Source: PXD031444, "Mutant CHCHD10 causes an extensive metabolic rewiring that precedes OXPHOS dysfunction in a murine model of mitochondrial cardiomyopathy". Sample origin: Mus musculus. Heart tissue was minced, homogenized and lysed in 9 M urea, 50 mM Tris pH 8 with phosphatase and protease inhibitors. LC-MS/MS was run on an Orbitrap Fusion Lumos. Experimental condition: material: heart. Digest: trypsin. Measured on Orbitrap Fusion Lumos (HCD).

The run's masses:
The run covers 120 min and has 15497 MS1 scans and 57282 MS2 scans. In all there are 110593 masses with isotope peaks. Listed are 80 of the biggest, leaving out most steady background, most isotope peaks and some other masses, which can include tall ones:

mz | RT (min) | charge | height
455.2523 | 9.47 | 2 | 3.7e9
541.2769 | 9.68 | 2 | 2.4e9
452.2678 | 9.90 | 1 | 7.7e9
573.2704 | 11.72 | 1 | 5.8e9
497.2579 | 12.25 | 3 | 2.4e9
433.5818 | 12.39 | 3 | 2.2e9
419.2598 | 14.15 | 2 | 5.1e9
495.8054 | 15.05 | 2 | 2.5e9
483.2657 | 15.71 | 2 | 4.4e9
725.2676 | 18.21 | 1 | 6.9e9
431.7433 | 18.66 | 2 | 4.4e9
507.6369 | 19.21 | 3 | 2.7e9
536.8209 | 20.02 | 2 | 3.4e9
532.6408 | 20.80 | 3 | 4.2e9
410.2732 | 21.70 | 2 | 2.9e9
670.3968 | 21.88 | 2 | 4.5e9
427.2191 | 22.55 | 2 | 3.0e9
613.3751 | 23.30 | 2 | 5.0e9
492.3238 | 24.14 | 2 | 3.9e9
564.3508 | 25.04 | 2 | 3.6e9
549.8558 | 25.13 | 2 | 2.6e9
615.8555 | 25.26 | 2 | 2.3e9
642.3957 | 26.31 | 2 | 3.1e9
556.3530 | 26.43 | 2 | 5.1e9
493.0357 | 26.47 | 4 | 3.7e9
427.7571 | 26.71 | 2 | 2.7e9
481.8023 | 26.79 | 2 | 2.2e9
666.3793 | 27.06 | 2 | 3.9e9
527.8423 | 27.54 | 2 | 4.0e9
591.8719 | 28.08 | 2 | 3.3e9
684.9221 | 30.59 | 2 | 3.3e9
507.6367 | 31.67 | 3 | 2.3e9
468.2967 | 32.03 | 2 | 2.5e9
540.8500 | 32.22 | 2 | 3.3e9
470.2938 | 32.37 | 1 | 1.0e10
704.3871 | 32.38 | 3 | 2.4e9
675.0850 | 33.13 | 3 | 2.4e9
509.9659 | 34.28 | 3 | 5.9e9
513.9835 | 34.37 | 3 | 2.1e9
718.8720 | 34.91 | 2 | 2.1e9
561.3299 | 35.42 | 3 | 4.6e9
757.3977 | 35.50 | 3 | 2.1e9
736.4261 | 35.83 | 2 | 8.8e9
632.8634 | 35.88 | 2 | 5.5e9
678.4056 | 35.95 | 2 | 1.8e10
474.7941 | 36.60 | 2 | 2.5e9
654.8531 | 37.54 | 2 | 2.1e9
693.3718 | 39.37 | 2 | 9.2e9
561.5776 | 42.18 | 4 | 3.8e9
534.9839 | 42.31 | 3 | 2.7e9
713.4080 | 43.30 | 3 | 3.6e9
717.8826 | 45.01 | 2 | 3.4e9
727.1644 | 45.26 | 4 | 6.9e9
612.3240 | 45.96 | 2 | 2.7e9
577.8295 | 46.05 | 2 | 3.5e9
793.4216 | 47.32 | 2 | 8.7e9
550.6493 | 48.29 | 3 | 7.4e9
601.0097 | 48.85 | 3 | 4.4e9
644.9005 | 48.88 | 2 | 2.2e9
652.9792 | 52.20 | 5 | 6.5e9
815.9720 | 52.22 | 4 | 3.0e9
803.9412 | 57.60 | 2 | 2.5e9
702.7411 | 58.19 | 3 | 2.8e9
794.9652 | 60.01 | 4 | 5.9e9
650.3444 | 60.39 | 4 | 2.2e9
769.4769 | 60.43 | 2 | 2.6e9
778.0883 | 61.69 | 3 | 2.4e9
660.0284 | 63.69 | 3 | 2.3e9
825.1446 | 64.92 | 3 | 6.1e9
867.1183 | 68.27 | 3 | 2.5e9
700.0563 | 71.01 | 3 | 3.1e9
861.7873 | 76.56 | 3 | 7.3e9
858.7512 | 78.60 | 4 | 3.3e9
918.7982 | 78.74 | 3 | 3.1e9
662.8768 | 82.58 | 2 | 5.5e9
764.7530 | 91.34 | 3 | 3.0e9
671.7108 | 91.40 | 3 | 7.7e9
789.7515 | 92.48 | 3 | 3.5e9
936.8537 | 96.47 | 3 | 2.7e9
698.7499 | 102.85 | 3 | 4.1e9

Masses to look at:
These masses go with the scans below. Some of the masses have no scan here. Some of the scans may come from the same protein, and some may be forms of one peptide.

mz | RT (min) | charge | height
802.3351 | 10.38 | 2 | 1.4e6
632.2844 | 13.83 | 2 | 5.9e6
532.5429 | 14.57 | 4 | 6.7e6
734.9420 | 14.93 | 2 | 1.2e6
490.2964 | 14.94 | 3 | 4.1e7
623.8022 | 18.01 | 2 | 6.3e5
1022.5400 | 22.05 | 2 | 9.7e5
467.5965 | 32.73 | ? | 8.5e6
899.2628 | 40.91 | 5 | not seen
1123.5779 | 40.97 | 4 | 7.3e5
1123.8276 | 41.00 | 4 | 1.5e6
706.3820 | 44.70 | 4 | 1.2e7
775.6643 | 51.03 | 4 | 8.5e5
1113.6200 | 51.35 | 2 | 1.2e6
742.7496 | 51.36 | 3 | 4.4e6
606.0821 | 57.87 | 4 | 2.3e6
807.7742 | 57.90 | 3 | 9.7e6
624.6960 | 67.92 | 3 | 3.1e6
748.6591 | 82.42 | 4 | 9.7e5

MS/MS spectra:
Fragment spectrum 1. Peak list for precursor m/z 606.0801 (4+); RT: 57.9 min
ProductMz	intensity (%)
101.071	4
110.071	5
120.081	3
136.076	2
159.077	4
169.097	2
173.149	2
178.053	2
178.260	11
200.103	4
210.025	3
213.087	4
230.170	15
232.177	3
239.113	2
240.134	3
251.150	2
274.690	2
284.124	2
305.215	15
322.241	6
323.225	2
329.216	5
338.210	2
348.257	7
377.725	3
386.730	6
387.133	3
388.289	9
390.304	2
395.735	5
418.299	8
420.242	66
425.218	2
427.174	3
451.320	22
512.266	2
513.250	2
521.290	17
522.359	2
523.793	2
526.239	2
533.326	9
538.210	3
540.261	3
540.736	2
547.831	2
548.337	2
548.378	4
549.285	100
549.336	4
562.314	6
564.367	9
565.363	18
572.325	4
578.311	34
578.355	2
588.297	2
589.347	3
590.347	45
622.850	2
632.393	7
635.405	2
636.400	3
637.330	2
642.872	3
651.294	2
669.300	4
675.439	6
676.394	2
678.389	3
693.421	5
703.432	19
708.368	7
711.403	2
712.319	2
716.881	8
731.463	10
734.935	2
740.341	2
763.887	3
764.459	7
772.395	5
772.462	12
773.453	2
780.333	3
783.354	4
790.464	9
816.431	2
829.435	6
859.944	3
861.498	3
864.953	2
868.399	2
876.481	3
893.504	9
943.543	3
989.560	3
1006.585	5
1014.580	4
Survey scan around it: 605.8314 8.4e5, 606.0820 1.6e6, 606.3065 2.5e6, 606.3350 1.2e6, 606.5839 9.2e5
Peptide: [TMTpro]-IDGISAQGMTHLEAQNK[TMTpro], confident
Peak labels: imm. Q 101.07; imm. H 110.07; intact tag 305.22; a1 390.30; b1 418.30; int GMTH 427.17; y1 451.32; b2 533.33; y2-NH3 548.34; y2 565.36; y7²⁺ 572.33; b3 590.35; y8²⁺ 622.85; a4 675.44; y3-NH3 676.39; y3 693.42; b4 703.43; b11²⁺ 708.37; y10²⁺ 716.88; y4 764.46; y11-NH3²⁺ 772.40; b5 790.46; y12²⁺ 816.43; b13²⁺ 829.44; y13²⁺ 859.94; b6 861.50; b14²⁺ 864.95; y5-NH3 876.48; y5 893.50; b7 989.56; y6 1006.59

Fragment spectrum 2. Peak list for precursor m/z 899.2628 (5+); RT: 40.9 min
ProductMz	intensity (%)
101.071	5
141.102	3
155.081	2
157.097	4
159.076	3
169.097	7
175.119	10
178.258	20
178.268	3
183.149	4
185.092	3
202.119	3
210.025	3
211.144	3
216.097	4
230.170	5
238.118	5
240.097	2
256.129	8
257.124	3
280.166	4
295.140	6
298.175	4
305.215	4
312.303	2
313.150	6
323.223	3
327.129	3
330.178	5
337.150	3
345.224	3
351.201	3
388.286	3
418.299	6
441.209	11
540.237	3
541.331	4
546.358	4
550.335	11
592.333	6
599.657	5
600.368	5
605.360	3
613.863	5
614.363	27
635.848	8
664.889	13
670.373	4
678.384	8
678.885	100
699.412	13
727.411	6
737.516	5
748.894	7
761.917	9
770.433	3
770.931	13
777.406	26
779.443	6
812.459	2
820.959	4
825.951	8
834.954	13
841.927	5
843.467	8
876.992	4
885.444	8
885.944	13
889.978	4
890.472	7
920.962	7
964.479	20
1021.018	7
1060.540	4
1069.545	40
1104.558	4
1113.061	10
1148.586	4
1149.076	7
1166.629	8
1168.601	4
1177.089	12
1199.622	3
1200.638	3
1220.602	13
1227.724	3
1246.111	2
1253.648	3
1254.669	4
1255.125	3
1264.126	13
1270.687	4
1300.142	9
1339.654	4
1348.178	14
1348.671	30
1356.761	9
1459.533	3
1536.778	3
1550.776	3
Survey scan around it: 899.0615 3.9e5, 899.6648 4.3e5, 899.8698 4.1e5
Peptide: [TMTpro]-K[TMTpro]SSSTQEPSQQPASSGASPLSASEGPESPGSSRPSVAGLR selected as M+1, leaning or [TMTpro]-K[TMTpro]SSSTQEPSQQ[Deamidated]PASSGASPLSASEGPESPGSSRPSVAGLR, doubtful
The extra dalton could be deamidation or an isotope peak.
Peak labels, taking the likeliest candidate: imm. Q 101.07; int PA-CO 141.10; int GP 155.08; int PS-CO 157.10; int AS 159.08; int PA 169.10; y1 175.12; int PL-CO 183.15; int PS 185.09; int PL 211.14; int SQ 216.10; int PAS-H2O 238.12; int PAS 256.13; int QQ 257.12; int SPL-H2O 280.17; int PSQ-H2O 295.14; int SPL 298.18; intact tag 305.22; int PSQ 313.15; y3 345.22; int PSQQ 441.21; b5-H2O²⁺ 541.33; b5²⁺ 550.34; y12²⁺ 592.33; b6-H2O²⁺ 605.36; b6²⁺ 614.36; y13²⁺ 635.85; b7-NH3²⁺ 670.37; b7²⁺ 678.89; y7 699.41; b8²⁺ 727.41; b1 737.52; y15²⁺ 748.89; b9-H2O²⁺ 761.92; b9²⁺ 770.93; y16²⁺ 777.41; b10-H2O²⁺ 825.95; b10²⁺ 834.95; y17²⁺ 841.93; y18²⁺ 885.44; y18²⁺ isotope 885.94; b11-H2O²⁺ 889.98; b11-NH3²⁺ 890.47; y19²⁺ 920.96; y20²⁺ 964.48; y21²⁺ 1021.02; y22-H2O²⁺ 1060.54; y22²⁺ 1069.55; y23-NH3²⁺ 1104.56; y23²⁺ 1113.06; y24²⁺ 1148.59; y12-NH3 1166.63; b18-H2O²⁺ 1168.60; y25²⁺ 1177.09; y26²⁺ 1220.60; b6 1227.72; y27-H2O²⁺ 1255.13; y27²⁺ 1264.13; y13 1270.69; y29-NH3²⁺ 1339.65; y29²⁺ 1348.18; y29²⁺ isotope 1348.67; b7 1356.76; y16-NH3 1536.78

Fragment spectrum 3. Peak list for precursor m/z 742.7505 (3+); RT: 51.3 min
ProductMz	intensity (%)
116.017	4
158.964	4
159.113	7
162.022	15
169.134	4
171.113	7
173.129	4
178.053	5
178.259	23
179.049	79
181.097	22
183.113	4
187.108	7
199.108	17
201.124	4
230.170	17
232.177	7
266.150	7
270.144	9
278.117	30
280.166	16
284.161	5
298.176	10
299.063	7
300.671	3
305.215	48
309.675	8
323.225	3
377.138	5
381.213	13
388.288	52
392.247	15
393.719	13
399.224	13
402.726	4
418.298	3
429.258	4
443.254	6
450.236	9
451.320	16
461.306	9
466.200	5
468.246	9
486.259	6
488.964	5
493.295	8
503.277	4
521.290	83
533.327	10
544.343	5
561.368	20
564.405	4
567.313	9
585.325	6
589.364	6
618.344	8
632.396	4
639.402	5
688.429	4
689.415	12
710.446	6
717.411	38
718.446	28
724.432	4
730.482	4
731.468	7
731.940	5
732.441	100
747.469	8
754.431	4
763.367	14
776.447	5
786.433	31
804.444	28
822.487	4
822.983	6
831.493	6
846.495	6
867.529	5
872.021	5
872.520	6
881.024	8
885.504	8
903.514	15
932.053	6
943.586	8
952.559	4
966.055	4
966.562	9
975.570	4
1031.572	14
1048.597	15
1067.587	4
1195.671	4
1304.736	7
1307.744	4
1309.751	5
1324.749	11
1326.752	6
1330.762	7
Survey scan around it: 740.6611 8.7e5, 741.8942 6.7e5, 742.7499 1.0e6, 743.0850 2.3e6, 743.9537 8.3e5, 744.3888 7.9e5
Peptide: [TMTpro]-SEPVSVQK[TMTpro]PTVTSVC[Carbamidomethyl], confident
Peak labels: int VS-CO 159.11; int PT-CO 171.11; int TV-CO 173.13; y1 179.05; int PT-H2O 181.10; int TV-H2O 183.11; int VS 187.11; int PT 199.11; int TV 201.12; int PVS-H2O 266.15; y2 278.12; int PTV-H2O 280.17; int PVS 284.16; int PTV 298.18; intact tag 305.22; b1 392.25; int PTVT 399.22; y4 466.20; int PTVTS 486.26; a2 493.30; b2-H2O 503.28; b2 521.29; int QK[TMTpro] 561.37; int PTVTSV 585.33; b3 618.34; a4 689.42; b4 717.41; int K[TMTpro]PTV 730.48; b8²⁺ 732.44; int SVQK[TMTpro] 747.47; y7 763.37; a5 776.45; b5-H2O 786.43; b5 804.44; b10-H2O²⁺ 822.49; b10-NH3²⁺ 822.98; b10²⁺ 831.49; b11-H2O²⁺ 872.02; b11-NH3²⁺ 872.52; b11²⁺ 881.02; b6-H2O 885.50; b6 903.51; int PVSVQK[TMTpro] 943.59; b13-H2O²⁺ 966.06; b13-H2O²⁺ isotope 966.56; b7 1031.57; y8 1195.67

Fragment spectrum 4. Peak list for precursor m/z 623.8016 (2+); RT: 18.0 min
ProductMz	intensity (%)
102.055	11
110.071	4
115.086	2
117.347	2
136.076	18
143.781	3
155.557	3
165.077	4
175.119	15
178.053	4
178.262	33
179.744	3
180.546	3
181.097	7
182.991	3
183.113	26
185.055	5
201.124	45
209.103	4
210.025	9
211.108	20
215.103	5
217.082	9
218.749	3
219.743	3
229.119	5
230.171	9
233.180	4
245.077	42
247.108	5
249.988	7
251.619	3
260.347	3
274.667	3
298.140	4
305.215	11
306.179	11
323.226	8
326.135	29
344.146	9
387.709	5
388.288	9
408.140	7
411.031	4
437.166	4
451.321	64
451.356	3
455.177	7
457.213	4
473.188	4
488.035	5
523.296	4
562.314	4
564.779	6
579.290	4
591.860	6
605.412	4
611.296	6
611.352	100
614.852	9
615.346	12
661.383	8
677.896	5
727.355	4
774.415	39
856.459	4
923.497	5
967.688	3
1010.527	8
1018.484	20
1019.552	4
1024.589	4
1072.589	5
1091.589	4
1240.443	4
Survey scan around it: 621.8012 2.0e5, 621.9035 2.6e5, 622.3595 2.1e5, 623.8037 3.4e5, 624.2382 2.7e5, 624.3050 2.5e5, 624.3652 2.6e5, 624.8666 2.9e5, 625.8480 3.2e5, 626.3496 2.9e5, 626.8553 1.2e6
Peptide: EVDEYC[Carbamidomethyl]K[TMTpro], fairly confident
Peak labels: a1 102.06; imm. Y 136.08; a2 201.12; b2-H2O 211.11; int VD 215.10; int DE-CO 217.08; b2 229.12; int DE 245.08; intact tag 305.22; b3-H2O 326.14; b3 344.15; int DEY 408.14; y1 451.32; b4-H2O 455.18; b4 473.19; y2 611.35; y3 774.42; y5 1018.48

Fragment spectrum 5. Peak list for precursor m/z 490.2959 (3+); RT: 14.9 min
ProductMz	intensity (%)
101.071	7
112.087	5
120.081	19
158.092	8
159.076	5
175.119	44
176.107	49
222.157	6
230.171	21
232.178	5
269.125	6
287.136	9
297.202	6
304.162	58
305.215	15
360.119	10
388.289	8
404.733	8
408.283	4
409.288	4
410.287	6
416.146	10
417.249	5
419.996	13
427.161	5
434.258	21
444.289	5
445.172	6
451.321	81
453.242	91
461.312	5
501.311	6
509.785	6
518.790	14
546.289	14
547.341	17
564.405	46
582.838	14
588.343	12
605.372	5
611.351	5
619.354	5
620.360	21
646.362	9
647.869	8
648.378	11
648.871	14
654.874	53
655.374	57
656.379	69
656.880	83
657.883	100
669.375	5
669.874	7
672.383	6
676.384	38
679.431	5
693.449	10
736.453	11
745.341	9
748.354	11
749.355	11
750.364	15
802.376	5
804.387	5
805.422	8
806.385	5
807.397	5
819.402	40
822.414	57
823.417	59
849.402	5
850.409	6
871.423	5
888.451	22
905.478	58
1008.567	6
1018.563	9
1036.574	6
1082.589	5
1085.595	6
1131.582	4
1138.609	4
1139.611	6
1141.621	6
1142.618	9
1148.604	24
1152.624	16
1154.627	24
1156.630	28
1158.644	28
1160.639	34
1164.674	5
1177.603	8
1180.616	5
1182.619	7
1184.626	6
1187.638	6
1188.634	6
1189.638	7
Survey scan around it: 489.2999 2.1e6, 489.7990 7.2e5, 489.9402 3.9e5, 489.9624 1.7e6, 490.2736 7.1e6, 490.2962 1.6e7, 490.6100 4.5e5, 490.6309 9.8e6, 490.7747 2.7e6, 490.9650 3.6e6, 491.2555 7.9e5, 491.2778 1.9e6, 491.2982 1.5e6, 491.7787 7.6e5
Peptide: [TMTpro]-RGSQGDIK[TMTpro], confident
Peak labels: imm. Q 101.07; imm. R-NH3 112.09; intact tag 305.22; y1 451.32; b6²⁺ 453.24; b1 461.31; b2-NH3 501.31; b7²⁺ 509.79; y2 564.41; b3-NH3 588.34; b3 605.37; y3 679.43; y4 736.45; b6-NH3 888.45; b6 905.48; y7 1008.57; b7 1018.56

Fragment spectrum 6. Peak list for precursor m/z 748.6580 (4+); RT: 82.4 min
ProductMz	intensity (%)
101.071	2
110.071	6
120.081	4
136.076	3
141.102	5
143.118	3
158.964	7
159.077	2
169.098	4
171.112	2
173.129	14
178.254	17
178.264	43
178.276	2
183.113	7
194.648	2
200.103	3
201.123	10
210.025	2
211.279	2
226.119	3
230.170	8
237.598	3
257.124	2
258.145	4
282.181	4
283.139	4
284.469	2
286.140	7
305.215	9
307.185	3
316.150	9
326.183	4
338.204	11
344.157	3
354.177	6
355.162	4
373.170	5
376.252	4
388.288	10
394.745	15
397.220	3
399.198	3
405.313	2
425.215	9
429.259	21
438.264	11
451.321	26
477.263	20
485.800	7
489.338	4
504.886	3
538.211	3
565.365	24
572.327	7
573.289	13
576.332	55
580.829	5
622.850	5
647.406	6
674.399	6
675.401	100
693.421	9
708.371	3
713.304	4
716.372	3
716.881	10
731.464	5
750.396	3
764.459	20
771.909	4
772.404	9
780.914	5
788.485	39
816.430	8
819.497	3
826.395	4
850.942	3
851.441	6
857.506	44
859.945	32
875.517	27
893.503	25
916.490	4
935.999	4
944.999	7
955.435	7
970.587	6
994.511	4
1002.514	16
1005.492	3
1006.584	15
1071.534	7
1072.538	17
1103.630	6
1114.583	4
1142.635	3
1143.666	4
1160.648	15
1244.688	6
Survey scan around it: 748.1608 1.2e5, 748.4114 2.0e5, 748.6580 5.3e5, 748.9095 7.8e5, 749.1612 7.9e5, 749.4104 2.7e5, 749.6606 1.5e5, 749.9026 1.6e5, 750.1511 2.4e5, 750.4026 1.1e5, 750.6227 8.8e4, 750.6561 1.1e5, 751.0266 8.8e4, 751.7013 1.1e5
Compared with scan 1, this peptide measures about 570.31 Da heavier. Shared peaks include that scan's y4, y5, y6, y7²⁺, y8²⁺, y10²⁺, y12²⁺ and y13²⁺. Shifted by that mass, divided by the ion's charge: scan 1's b2 to 1103.63 (b8 here), b3 to 1160.65 (b9 here), b13²⁺ to 1114.58 (b19²⁺ here).
Peptide: [TMTpro]-GDVVLSIDGISAQGMTHLEAQNK[TMTpro], confident
Peak labels: imm. Q 101.07; imm. H 110.07; int GI-CO 143.12; int SA 159.08; int GI 171.11; int LS-CO 173.13; int LS-H2O 183.11; int AQ 200.10; int LS 201.12; int AQG 257.12; int GIS 258.15; int IDG 286.14; intact tag 305.22; int SID 316.15; int SAQG 344.16; int SIDG 373.17; y1 451.32; b2 477.26; y2 565.37; y7²⁺ 572.33; b3 576.33; y8²⁺ 622.85; a4 647.41; b4 675.40; y3 693.42; y10-NH3²⁺ 708.37; y10²⁺ 716.88; y4 764.46; y11-H2O²⁺ 771.91; y11-NH3²⁺ 772.40; y11²⁺ 780.91; b5 788.49; y12²⁺ 816.43; y13-H2O²⁺ 850.94; y13-H2O²⁺ isotope 851.44; b6-H2O 857.51; y13²⁺ 859.95; b6 875.52; y5 893.50; y14²⁺ 916.49; y15-H2O²⁺ 936.00; y15²⁺ 945.00; b7-H2O 970.59; y16²⁺ 1002.51; y6 1006.58; b8 1103.63; b19²⁺ 1114.58; b9-H2O 1142.64; b9 1160.65; y8 1244.69

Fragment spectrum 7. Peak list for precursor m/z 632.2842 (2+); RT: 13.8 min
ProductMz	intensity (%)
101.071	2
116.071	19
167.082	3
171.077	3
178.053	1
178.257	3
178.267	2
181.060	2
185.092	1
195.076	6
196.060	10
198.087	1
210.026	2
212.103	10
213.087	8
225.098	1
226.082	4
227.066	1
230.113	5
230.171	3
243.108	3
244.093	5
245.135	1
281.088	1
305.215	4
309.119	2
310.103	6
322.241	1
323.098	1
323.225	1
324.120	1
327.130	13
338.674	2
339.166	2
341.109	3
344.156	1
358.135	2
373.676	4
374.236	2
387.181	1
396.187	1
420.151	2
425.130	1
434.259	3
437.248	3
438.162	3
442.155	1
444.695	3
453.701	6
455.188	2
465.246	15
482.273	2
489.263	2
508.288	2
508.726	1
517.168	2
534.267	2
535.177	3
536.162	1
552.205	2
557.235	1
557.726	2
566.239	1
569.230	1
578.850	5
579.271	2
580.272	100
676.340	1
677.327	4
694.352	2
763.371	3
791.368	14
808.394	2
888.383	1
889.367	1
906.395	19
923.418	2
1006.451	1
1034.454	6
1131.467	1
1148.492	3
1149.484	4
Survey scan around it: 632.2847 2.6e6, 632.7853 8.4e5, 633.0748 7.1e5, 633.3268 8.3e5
Peptide: [TMTpro]-C[Carbamidomethyl]DPNDQNP, confident
Peak labels: imm. Q 101.07; y1 116.07; y2-H2O 212.10; y2-NH3 213.09; y2 230.11; int QN 243.11; int DQ 244.09; intact tag 305.22; int DPN 327.13; int NDQ 358.14; a1 437.25; int DPND 442.16; y4-H2O 455.19; b1 465.25; y5-H2O 569.23; b2 580.27; b3 677.33; a4 763.37; b4 791.37; b5-H2O 888.38; b5-NH3 889.37; b5 906.40; b6 1034.45; b7-NH3 1131.47; b7 1148.49

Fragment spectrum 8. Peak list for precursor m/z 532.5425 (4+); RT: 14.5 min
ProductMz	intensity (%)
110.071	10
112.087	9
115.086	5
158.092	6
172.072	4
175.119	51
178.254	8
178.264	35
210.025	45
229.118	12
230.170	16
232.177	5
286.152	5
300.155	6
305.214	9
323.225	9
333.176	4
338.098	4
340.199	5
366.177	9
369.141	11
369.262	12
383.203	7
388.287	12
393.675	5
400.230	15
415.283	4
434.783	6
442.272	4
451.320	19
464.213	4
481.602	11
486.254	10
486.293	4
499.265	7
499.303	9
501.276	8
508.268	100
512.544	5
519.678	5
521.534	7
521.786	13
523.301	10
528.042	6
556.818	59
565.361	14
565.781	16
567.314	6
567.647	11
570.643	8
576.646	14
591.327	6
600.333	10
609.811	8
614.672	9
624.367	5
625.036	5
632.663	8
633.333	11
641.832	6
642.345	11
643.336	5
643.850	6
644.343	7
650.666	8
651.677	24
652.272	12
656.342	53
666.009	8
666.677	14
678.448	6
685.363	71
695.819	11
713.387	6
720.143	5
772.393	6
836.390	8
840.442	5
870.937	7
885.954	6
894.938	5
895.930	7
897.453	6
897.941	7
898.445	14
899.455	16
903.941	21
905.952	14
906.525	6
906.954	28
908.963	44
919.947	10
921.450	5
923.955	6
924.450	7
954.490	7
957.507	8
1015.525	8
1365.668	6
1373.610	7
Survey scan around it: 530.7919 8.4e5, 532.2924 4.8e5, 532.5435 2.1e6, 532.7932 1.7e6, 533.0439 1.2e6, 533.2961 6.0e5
Peptide: [TMTpro]-K[TMTpro]MEDSSRPSTPQR, confident
Peak labels: imm. R-NH3 112.09; y1-NH3 158.09; y1 175.12; y2-NH3 286.15; intact tag 305.21; b1²⁺ 369.26; y3-NH3 383.20; y3 400.23; b2²⁺ 434.78; y12³⁺ 464.21; b7³⁺ 481.60; y9-H2O²⁺ 499.27; b3²⁺ 499.30; y4 501.28; y9²⁺ 508.27; parent-H2O⁴⁺ 528.04; b4²⁺ 556.82; y10²⁺ 565.78; b10³⁺ 576.65; b5-H2O²⁺ 591.33; b5²⁺ 600.33; b6²⁺ 643.85; b12³⁺ 651.68; y6 685.36; y12²⁺ 695.82; b7-NH3²⁺ 713.39; y9 1015.53; y12-NH3 1373.61

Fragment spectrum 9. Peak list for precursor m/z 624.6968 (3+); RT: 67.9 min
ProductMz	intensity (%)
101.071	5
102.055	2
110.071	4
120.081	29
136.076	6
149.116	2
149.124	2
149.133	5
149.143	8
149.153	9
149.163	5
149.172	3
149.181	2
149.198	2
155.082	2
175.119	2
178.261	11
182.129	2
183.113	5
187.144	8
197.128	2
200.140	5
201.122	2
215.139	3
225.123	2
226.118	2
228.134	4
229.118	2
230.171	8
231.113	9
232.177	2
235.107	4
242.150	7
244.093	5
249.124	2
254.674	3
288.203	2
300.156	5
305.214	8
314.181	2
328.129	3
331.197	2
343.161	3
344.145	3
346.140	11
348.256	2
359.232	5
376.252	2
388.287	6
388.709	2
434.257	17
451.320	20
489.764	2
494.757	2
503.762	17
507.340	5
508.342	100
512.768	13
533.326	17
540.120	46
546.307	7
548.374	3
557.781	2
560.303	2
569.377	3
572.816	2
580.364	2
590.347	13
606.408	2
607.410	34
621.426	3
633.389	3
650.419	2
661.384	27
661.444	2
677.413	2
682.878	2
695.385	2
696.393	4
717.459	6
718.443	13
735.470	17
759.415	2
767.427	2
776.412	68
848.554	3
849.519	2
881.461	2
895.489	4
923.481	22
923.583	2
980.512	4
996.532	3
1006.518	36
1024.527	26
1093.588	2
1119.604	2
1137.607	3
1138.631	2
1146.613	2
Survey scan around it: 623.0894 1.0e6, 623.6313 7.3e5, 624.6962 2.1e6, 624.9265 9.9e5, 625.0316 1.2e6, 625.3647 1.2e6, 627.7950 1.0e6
Peptide: [TMTpro]-EVGADFTIQVGK[TMTpro], confident
Peak labels: imm. Q 101.07; imm. E 102.06; imm. F 120.08; int TI-CO 187.14; int TI-H2O 197.13; int QV-CO 200.14; int TI 215.14; int QV 228.13; int FT-H2O 231.11; int IQ 242.15; int GAD 244.09; int FT 249.12; y2²⁺ 254.67; intact tag 305.21; int VGAD 343.16; b1 434.26; y1 451.32; y2 508.34; b2 533.33; b3 590.35; y3 607.41; a4 633.39; b4 661.38; y4-H2O 717.46; y4-NH3 718.44; y4 735.47; b5 776.41; y5 848.55; a6 895.49; b6 923.48; a7 996.53; b7-H2O 1006.52; b7 1024.53; b8-H2O 1119.60; b8 1137.61

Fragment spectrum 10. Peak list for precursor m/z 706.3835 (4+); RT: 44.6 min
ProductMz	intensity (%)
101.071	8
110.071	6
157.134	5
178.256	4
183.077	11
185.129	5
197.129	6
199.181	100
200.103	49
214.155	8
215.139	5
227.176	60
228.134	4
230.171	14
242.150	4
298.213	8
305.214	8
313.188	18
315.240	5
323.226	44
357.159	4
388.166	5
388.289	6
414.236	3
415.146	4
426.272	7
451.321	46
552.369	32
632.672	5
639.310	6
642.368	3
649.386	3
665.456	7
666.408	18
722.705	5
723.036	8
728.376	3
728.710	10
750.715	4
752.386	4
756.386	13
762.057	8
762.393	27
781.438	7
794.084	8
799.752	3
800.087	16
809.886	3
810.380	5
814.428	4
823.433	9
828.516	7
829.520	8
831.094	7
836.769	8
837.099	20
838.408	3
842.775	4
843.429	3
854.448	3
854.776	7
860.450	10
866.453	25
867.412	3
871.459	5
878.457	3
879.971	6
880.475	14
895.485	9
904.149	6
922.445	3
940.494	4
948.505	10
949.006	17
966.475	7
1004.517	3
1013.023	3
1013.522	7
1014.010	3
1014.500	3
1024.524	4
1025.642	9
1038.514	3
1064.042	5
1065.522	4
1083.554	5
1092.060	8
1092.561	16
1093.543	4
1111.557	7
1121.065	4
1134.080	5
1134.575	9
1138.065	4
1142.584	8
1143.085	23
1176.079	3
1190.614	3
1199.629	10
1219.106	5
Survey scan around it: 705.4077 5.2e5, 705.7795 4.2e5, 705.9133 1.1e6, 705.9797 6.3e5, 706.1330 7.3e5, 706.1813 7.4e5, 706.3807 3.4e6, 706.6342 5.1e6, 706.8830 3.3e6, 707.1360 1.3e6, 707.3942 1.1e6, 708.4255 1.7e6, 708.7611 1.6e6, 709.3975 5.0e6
Peptide: [TMTpro]-ILAQITGTEHLTESENDNTK[TMTpro], fairly confident
Peak labels: imm. Q 101.07; imm. H 110.07; intact tag 305.21; y1 451.32; y2 552.37; y3-NH3 649.39; y3 666.41; y4 781.44; y5-NH3 878.46; y5 895.49; b16-NH3²⁺ 1013.02; b16-NH3²⁺ isotope 1013.52; y6 1024.52; y16-NH3²⁺ 1038.51; y7-H2O 1093.54; y7 1111.56; y18-NH3²⁺ 1138.07

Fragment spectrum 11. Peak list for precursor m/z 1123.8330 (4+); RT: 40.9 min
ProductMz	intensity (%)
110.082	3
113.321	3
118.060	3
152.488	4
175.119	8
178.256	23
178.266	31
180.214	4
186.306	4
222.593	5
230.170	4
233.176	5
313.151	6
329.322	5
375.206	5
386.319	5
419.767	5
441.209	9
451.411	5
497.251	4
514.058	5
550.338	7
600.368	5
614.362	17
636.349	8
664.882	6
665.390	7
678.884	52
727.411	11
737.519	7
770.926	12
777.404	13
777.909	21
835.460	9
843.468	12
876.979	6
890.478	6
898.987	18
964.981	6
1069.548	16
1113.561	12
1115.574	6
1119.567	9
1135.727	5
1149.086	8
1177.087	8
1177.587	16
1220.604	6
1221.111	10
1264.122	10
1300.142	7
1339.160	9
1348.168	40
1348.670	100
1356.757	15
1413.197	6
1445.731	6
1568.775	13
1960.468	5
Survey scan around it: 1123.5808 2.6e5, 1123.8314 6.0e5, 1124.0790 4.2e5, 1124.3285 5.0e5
Peptide: unassigned

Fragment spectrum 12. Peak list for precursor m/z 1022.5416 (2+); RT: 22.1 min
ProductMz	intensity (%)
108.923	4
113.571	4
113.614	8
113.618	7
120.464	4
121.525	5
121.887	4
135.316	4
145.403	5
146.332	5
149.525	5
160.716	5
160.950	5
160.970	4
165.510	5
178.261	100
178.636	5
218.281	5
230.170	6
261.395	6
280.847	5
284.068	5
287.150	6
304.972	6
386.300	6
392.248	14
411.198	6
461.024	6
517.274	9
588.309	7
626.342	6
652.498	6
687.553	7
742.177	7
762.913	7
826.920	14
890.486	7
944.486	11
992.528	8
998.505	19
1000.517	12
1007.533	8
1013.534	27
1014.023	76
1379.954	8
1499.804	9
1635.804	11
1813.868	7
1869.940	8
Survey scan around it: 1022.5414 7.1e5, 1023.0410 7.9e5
Peptide: [TMTpro]-SPSWQRPNQAAPSTGR, fairly confident
Peak labels: b1 392.25; int PNQA 411.20; y5 517.27; y6 588.31; y15²⁺ 826.92; y10 998.51; parent-H2O²⁺ 1013.53; parent-NH3²⁺ 1014.02; y15-NH3 1635.80; b15 1869.94

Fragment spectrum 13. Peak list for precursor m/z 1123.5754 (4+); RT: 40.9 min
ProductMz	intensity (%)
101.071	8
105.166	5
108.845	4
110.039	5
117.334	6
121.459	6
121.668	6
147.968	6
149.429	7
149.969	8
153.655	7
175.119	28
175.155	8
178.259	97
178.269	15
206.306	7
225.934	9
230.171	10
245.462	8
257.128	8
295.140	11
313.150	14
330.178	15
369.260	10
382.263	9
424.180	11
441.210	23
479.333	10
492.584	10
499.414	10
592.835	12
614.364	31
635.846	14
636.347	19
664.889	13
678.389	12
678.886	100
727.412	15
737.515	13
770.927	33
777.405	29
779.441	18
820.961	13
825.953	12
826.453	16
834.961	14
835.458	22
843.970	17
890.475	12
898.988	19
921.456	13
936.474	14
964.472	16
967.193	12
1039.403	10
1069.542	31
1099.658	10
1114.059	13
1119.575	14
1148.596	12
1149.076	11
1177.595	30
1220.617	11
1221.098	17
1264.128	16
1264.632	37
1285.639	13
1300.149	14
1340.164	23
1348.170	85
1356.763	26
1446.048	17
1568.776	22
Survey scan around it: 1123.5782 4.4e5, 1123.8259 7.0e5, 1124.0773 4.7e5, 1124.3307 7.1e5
Peptide: [TMTpro]-K[TMTpro]SSSTQEPSQQPASSGASPLSASEGPESPGSSRPSVAGLR, fairly confident
Peak labels: imm. Q 101.07; y1 175.12; int PSQ-H2O 295.14; int PSQ 313.15; b1²⁺ 369.26; int PSQQ 441.21; b6²⁺ 614.36; y13²⁺ 635.85; y13²⁺ isotope 636.35; b7²⁺ 678.89; b8²⁺ 727.41; b1 737.52; b9²⁺ 770.93; y16²⁺ 777.41; b10-H2O²⁺ 825.95; b10-NH3²⁺ 826.45; b10²⁺ 834.96; b10²⁺ isotope 835.46; b11-NH3²⁺ 890.48; b11²⁺ 898.99; y20²⁺ 964.47; y22²⁺ 1069.54; b5 1099.66; y24²⁺ 1148.60; b18²⁺ 1177.60; y26²⁺ 1220.62; y27²⁺ 1264.13; y27²⁺ isotope 1264.63; y29²⁺ 1348.17; b7 1356.76

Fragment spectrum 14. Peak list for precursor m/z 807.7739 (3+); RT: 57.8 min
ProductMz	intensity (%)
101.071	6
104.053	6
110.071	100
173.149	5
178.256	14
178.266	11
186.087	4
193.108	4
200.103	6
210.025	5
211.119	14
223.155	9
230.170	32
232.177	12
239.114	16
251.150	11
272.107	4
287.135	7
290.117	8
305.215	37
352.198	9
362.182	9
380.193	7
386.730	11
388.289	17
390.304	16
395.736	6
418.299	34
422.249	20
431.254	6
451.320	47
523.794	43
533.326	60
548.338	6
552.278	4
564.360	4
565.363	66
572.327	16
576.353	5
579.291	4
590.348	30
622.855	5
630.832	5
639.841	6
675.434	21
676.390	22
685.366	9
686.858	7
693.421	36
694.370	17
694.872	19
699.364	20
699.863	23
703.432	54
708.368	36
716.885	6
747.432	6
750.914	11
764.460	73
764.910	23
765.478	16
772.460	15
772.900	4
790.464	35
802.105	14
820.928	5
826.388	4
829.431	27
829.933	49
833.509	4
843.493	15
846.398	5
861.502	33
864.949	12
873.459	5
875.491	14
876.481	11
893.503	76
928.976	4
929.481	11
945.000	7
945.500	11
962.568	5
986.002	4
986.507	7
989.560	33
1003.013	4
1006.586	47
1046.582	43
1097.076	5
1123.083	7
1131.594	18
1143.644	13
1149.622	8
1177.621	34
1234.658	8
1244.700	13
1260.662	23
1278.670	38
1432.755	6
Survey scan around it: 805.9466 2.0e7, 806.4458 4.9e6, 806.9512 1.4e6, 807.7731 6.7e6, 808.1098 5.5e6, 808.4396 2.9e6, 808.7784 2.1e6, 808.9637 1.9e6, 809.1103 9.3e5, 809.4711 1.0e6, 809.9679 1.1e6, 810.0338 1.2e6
Same neutral mass as scan 1, in a different charge state and at about the same time. Recurring here: scan 1's y2, y3, y4, y5, y6, y7²⁺, y8²⁺ and y10²⁺.
Peptide: [TMTpro]-IDGISAQGMTHLEAQNK[TMTpro], confident
Peak labels: imm. Q 101.07; imm. M 104.05; imm. H 110.07; int QG 186.09; int AQ 200.10; int TH-CO 211.12; int HL-CO 223.16; int TH 239.11; int HL 251.15; int GMT-H2O 272.11; int SAQ 287.14; int GMT 290.12; intact tag 305.22; int THL 352.20; int HLE-H2O 362.18; int HLE 380.19; a1 390.30; b1 418.30; y1 451.32; b2 533.33; y2-NH3 548.34; y2 565.36; y7²⁺ 572.33; b3 590.35; y8²⁺ 622.86; a4 675.43; y3-NH3 676.39; y3 693.42; b11-H2O²⁺ 699.36; b11-H2O²⁺ isotope 699.86; b4 703.43; b11²⁺ 708.37; y10²⁺ 716.89; y4-NH3 747.43; y4 764.46; b12²⁺ 764.91; b5-H2O 772.46; b5 790.46; parent-NH3³⁺ 802.11; b13²⁺ 829.43; b13²⁺ isotope 829.93; a6 833.51; b6-H2O 843.49; b6 861.50; b14²⁺ 864.95; y5-H2O 875.49; y5-NH3 876.48; y5 893.50; b15²⁺ 928.98; y15²⁺ 945.00; y15²⁺ isotope 945.50; b16²⁺ 986.00; b16²⁺ isotope 986.51; b7 989.56; y6 1006.59; b8 1046.58; y7 1143.64; a9 1149.62; b9 1177.62; y8 1244.70; b10-H2O 1260.66; b10 1278.67; y10 1432.76

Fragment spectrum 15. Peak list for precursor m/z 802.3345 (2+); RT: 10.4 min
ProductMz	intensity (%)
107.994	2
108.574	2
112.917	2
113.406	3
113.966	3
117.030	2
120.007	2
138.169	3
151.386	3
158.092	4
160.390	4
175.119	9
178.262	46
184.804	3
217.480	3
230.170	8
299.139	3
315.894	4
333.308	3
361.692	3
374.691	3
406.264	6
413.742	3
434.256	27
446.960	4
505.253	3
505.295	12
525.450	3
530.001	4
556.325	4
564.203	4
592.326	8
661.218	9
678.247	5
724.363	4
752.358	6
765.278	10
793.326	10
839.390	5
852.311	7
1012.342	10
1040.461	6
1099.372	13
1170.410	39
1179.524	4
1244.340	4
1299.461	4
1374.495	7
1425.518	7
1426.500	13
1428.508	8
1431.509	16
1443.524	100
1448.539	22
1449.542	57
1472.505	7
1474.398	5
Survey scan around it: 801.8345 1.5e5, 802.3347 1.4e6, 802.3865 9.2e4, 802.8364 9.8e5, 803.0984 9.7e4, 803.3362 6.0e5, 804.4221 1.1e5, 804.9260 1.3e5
Peptide: not identified

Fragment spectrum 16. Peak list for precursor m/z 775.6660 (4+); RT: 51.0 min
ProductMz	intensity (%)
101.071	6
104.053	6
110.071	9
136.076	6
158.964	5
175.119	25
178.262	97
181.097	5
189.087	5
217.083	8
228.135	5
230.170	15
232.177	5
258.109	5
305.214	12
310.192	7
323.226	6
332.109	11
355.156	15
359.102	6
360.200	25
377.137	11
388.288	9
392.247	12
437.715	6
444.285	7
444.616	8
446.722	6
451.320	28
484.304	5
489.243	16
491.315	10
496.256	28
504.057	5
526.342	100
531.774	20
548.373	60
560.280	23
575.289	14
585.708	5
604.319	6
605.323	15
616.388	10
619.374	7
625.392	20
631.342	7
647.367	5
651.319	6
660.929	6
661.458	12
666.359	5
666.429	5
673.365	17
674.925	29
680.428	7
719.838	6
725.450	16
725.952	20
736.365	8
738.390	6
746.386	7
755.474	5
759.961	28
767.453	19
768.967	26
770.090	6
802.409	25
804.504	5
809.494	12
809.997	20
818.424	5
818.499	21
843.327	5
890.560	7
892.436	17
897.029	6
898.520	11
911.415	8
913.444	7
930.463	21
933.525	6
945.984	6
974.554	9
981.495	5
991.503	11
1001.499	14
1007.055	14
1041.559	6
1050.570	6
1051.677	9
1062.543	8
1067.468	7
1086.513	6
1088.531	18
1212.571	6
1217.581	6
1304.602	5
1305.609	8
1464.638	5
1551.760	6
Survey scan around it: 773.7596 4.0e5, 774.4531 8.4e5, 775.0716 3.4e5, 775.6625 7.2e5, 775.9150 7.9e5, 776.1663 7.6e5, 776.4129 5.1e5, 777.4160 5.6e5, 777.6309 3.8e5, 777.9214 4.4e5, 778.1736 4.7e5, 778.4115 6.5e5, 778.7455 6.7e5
Peptide: [TMTpro]-SVQK[TMTpro]PTVTSVC[Carbamidomethyl]SESAQELAEGQR, confident
Peak labels: imm. Q 101.07; y1 175.12; int TS 189.09; int SE 217.08; int VQ 228.14; int QE 258.11; intact tag 305.21; y3 360.20; b1 392.25; y4 489.24; b2 491.32; b4²⁺ 526.34; y5 560.28; b6-H2O²⁺ 616.39; b3 619.37; b6²⁺ 625.39; y6 673.37; b7²⁺ 674.93; b8²⁺ 725.45; b8²⁺ isotope 725.95; b9-H2O²⁺ 759.96; b9²⁺ 768.97; y7 802.41; b10-H2O²⁺ 809.49; b10-H2O²⁺ isotope 810.00; b10²⁺ 818.50; b11²⁺ 898.52; y8-NH3 913.44; y8 930.46; b12-NH3²⁺ 933.53; y9 1001.50; b14-NH3²⁺ 1041.56; b4 1051.68; y10 1088.53; y11 1217.58; y12 1304.60; y13 1464.64

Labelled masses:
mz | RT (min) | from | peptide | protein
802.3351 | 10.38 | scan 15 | unlabelled | -
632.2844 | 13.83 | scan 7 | [TMTpro]-C[Carbamidomethyl]DPNDQNP | Sord
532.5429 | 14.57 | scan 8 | [TMTpro]-K[TMTpro]MEDSSRPSTPQR | Lmod2
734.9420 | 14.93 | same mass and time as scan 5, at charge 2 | [TMTpro]-RGSQGDIK[TMTpro] | Pdlim5
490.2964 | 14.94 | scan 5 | [TMTpro]-RGSQGDIK[TMTpro] | Pdlim5
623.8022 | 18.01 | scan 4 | EVDEYC[Carbamidomethyl]K[TMTpro] | Sord
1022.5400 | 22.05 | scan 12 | [TMTpro]-SPSWQRPNQAAPSTGR | Pdlim5
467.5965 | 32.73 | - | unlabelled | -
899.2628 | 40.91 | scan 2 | [TMTpro]-K[TMTpro]SSSTQEPSQQPASSGASPLSASEGPESPGSSRPSVAGLR selected as M+1 (uncertain) | a variant or close relative of Pdlim5
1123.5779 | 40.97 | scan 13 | [TMTpro]-K[TMTpro]SSSTQEPSQQPASSGASPLSASEGPESPGSSRPSVAGLR | a variant or close relative of Pdlim5
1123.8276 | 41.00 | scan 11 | unlabelled | -
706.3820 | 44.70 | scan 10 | [TMTpro]-ILAQITGTEHLTESENDNTK[TMTpro] | Pdlim5
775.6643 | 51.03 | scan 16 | [TMTpro]-SVQK[TMTpro]PTVTSVC[Carbamidomethyl]SESAQELAEGQR | a variant or close relative of Pdlim5
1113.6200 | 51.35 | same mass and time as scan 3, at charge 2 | [TMTpro]-SEPVSVQK[TMTpro]PTVTSVC[Carbamidomethyl] | a variant or close relative of Pdlim5
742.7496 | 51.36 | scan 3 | [TMTpro]-SEPVSVQK[TMTpro]PTVTSVC[Carbamidomethyl] | a variant or close relative of Pdlim5
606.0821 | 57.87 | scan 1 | [TMTpro]-IDGISAQGMTHLEAQNK[TMTpro] | Pdlim5
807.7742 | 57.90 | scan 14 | [TMTpro]-IDGISAQGMTHLEAQNK[TMTpro] | Pdlim5
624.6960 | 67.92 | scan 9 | [TMTpro]-EVGADFTIQVGK[TMTpro] | Sord
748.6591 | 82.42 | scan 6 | [TMTpro]-GDVVLSIDGISAQGMTHLEAQNK[TMTpro] | Pdlim5

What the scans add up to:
- Scans 1, 2, 3, 5, 6, 10, 12, 13, 14 and 16: 8 peptides of PDZ and LIM domain protein 5 (Pdlim5, Q8CI51) or of its close relatives.
- Scans 4, 7 and 9: 3 peptides of Sorbitol dehydrogenase (Sord, Q64442). These scans cover residues 101-107, 215-226 and 350-357 of its 357 residues.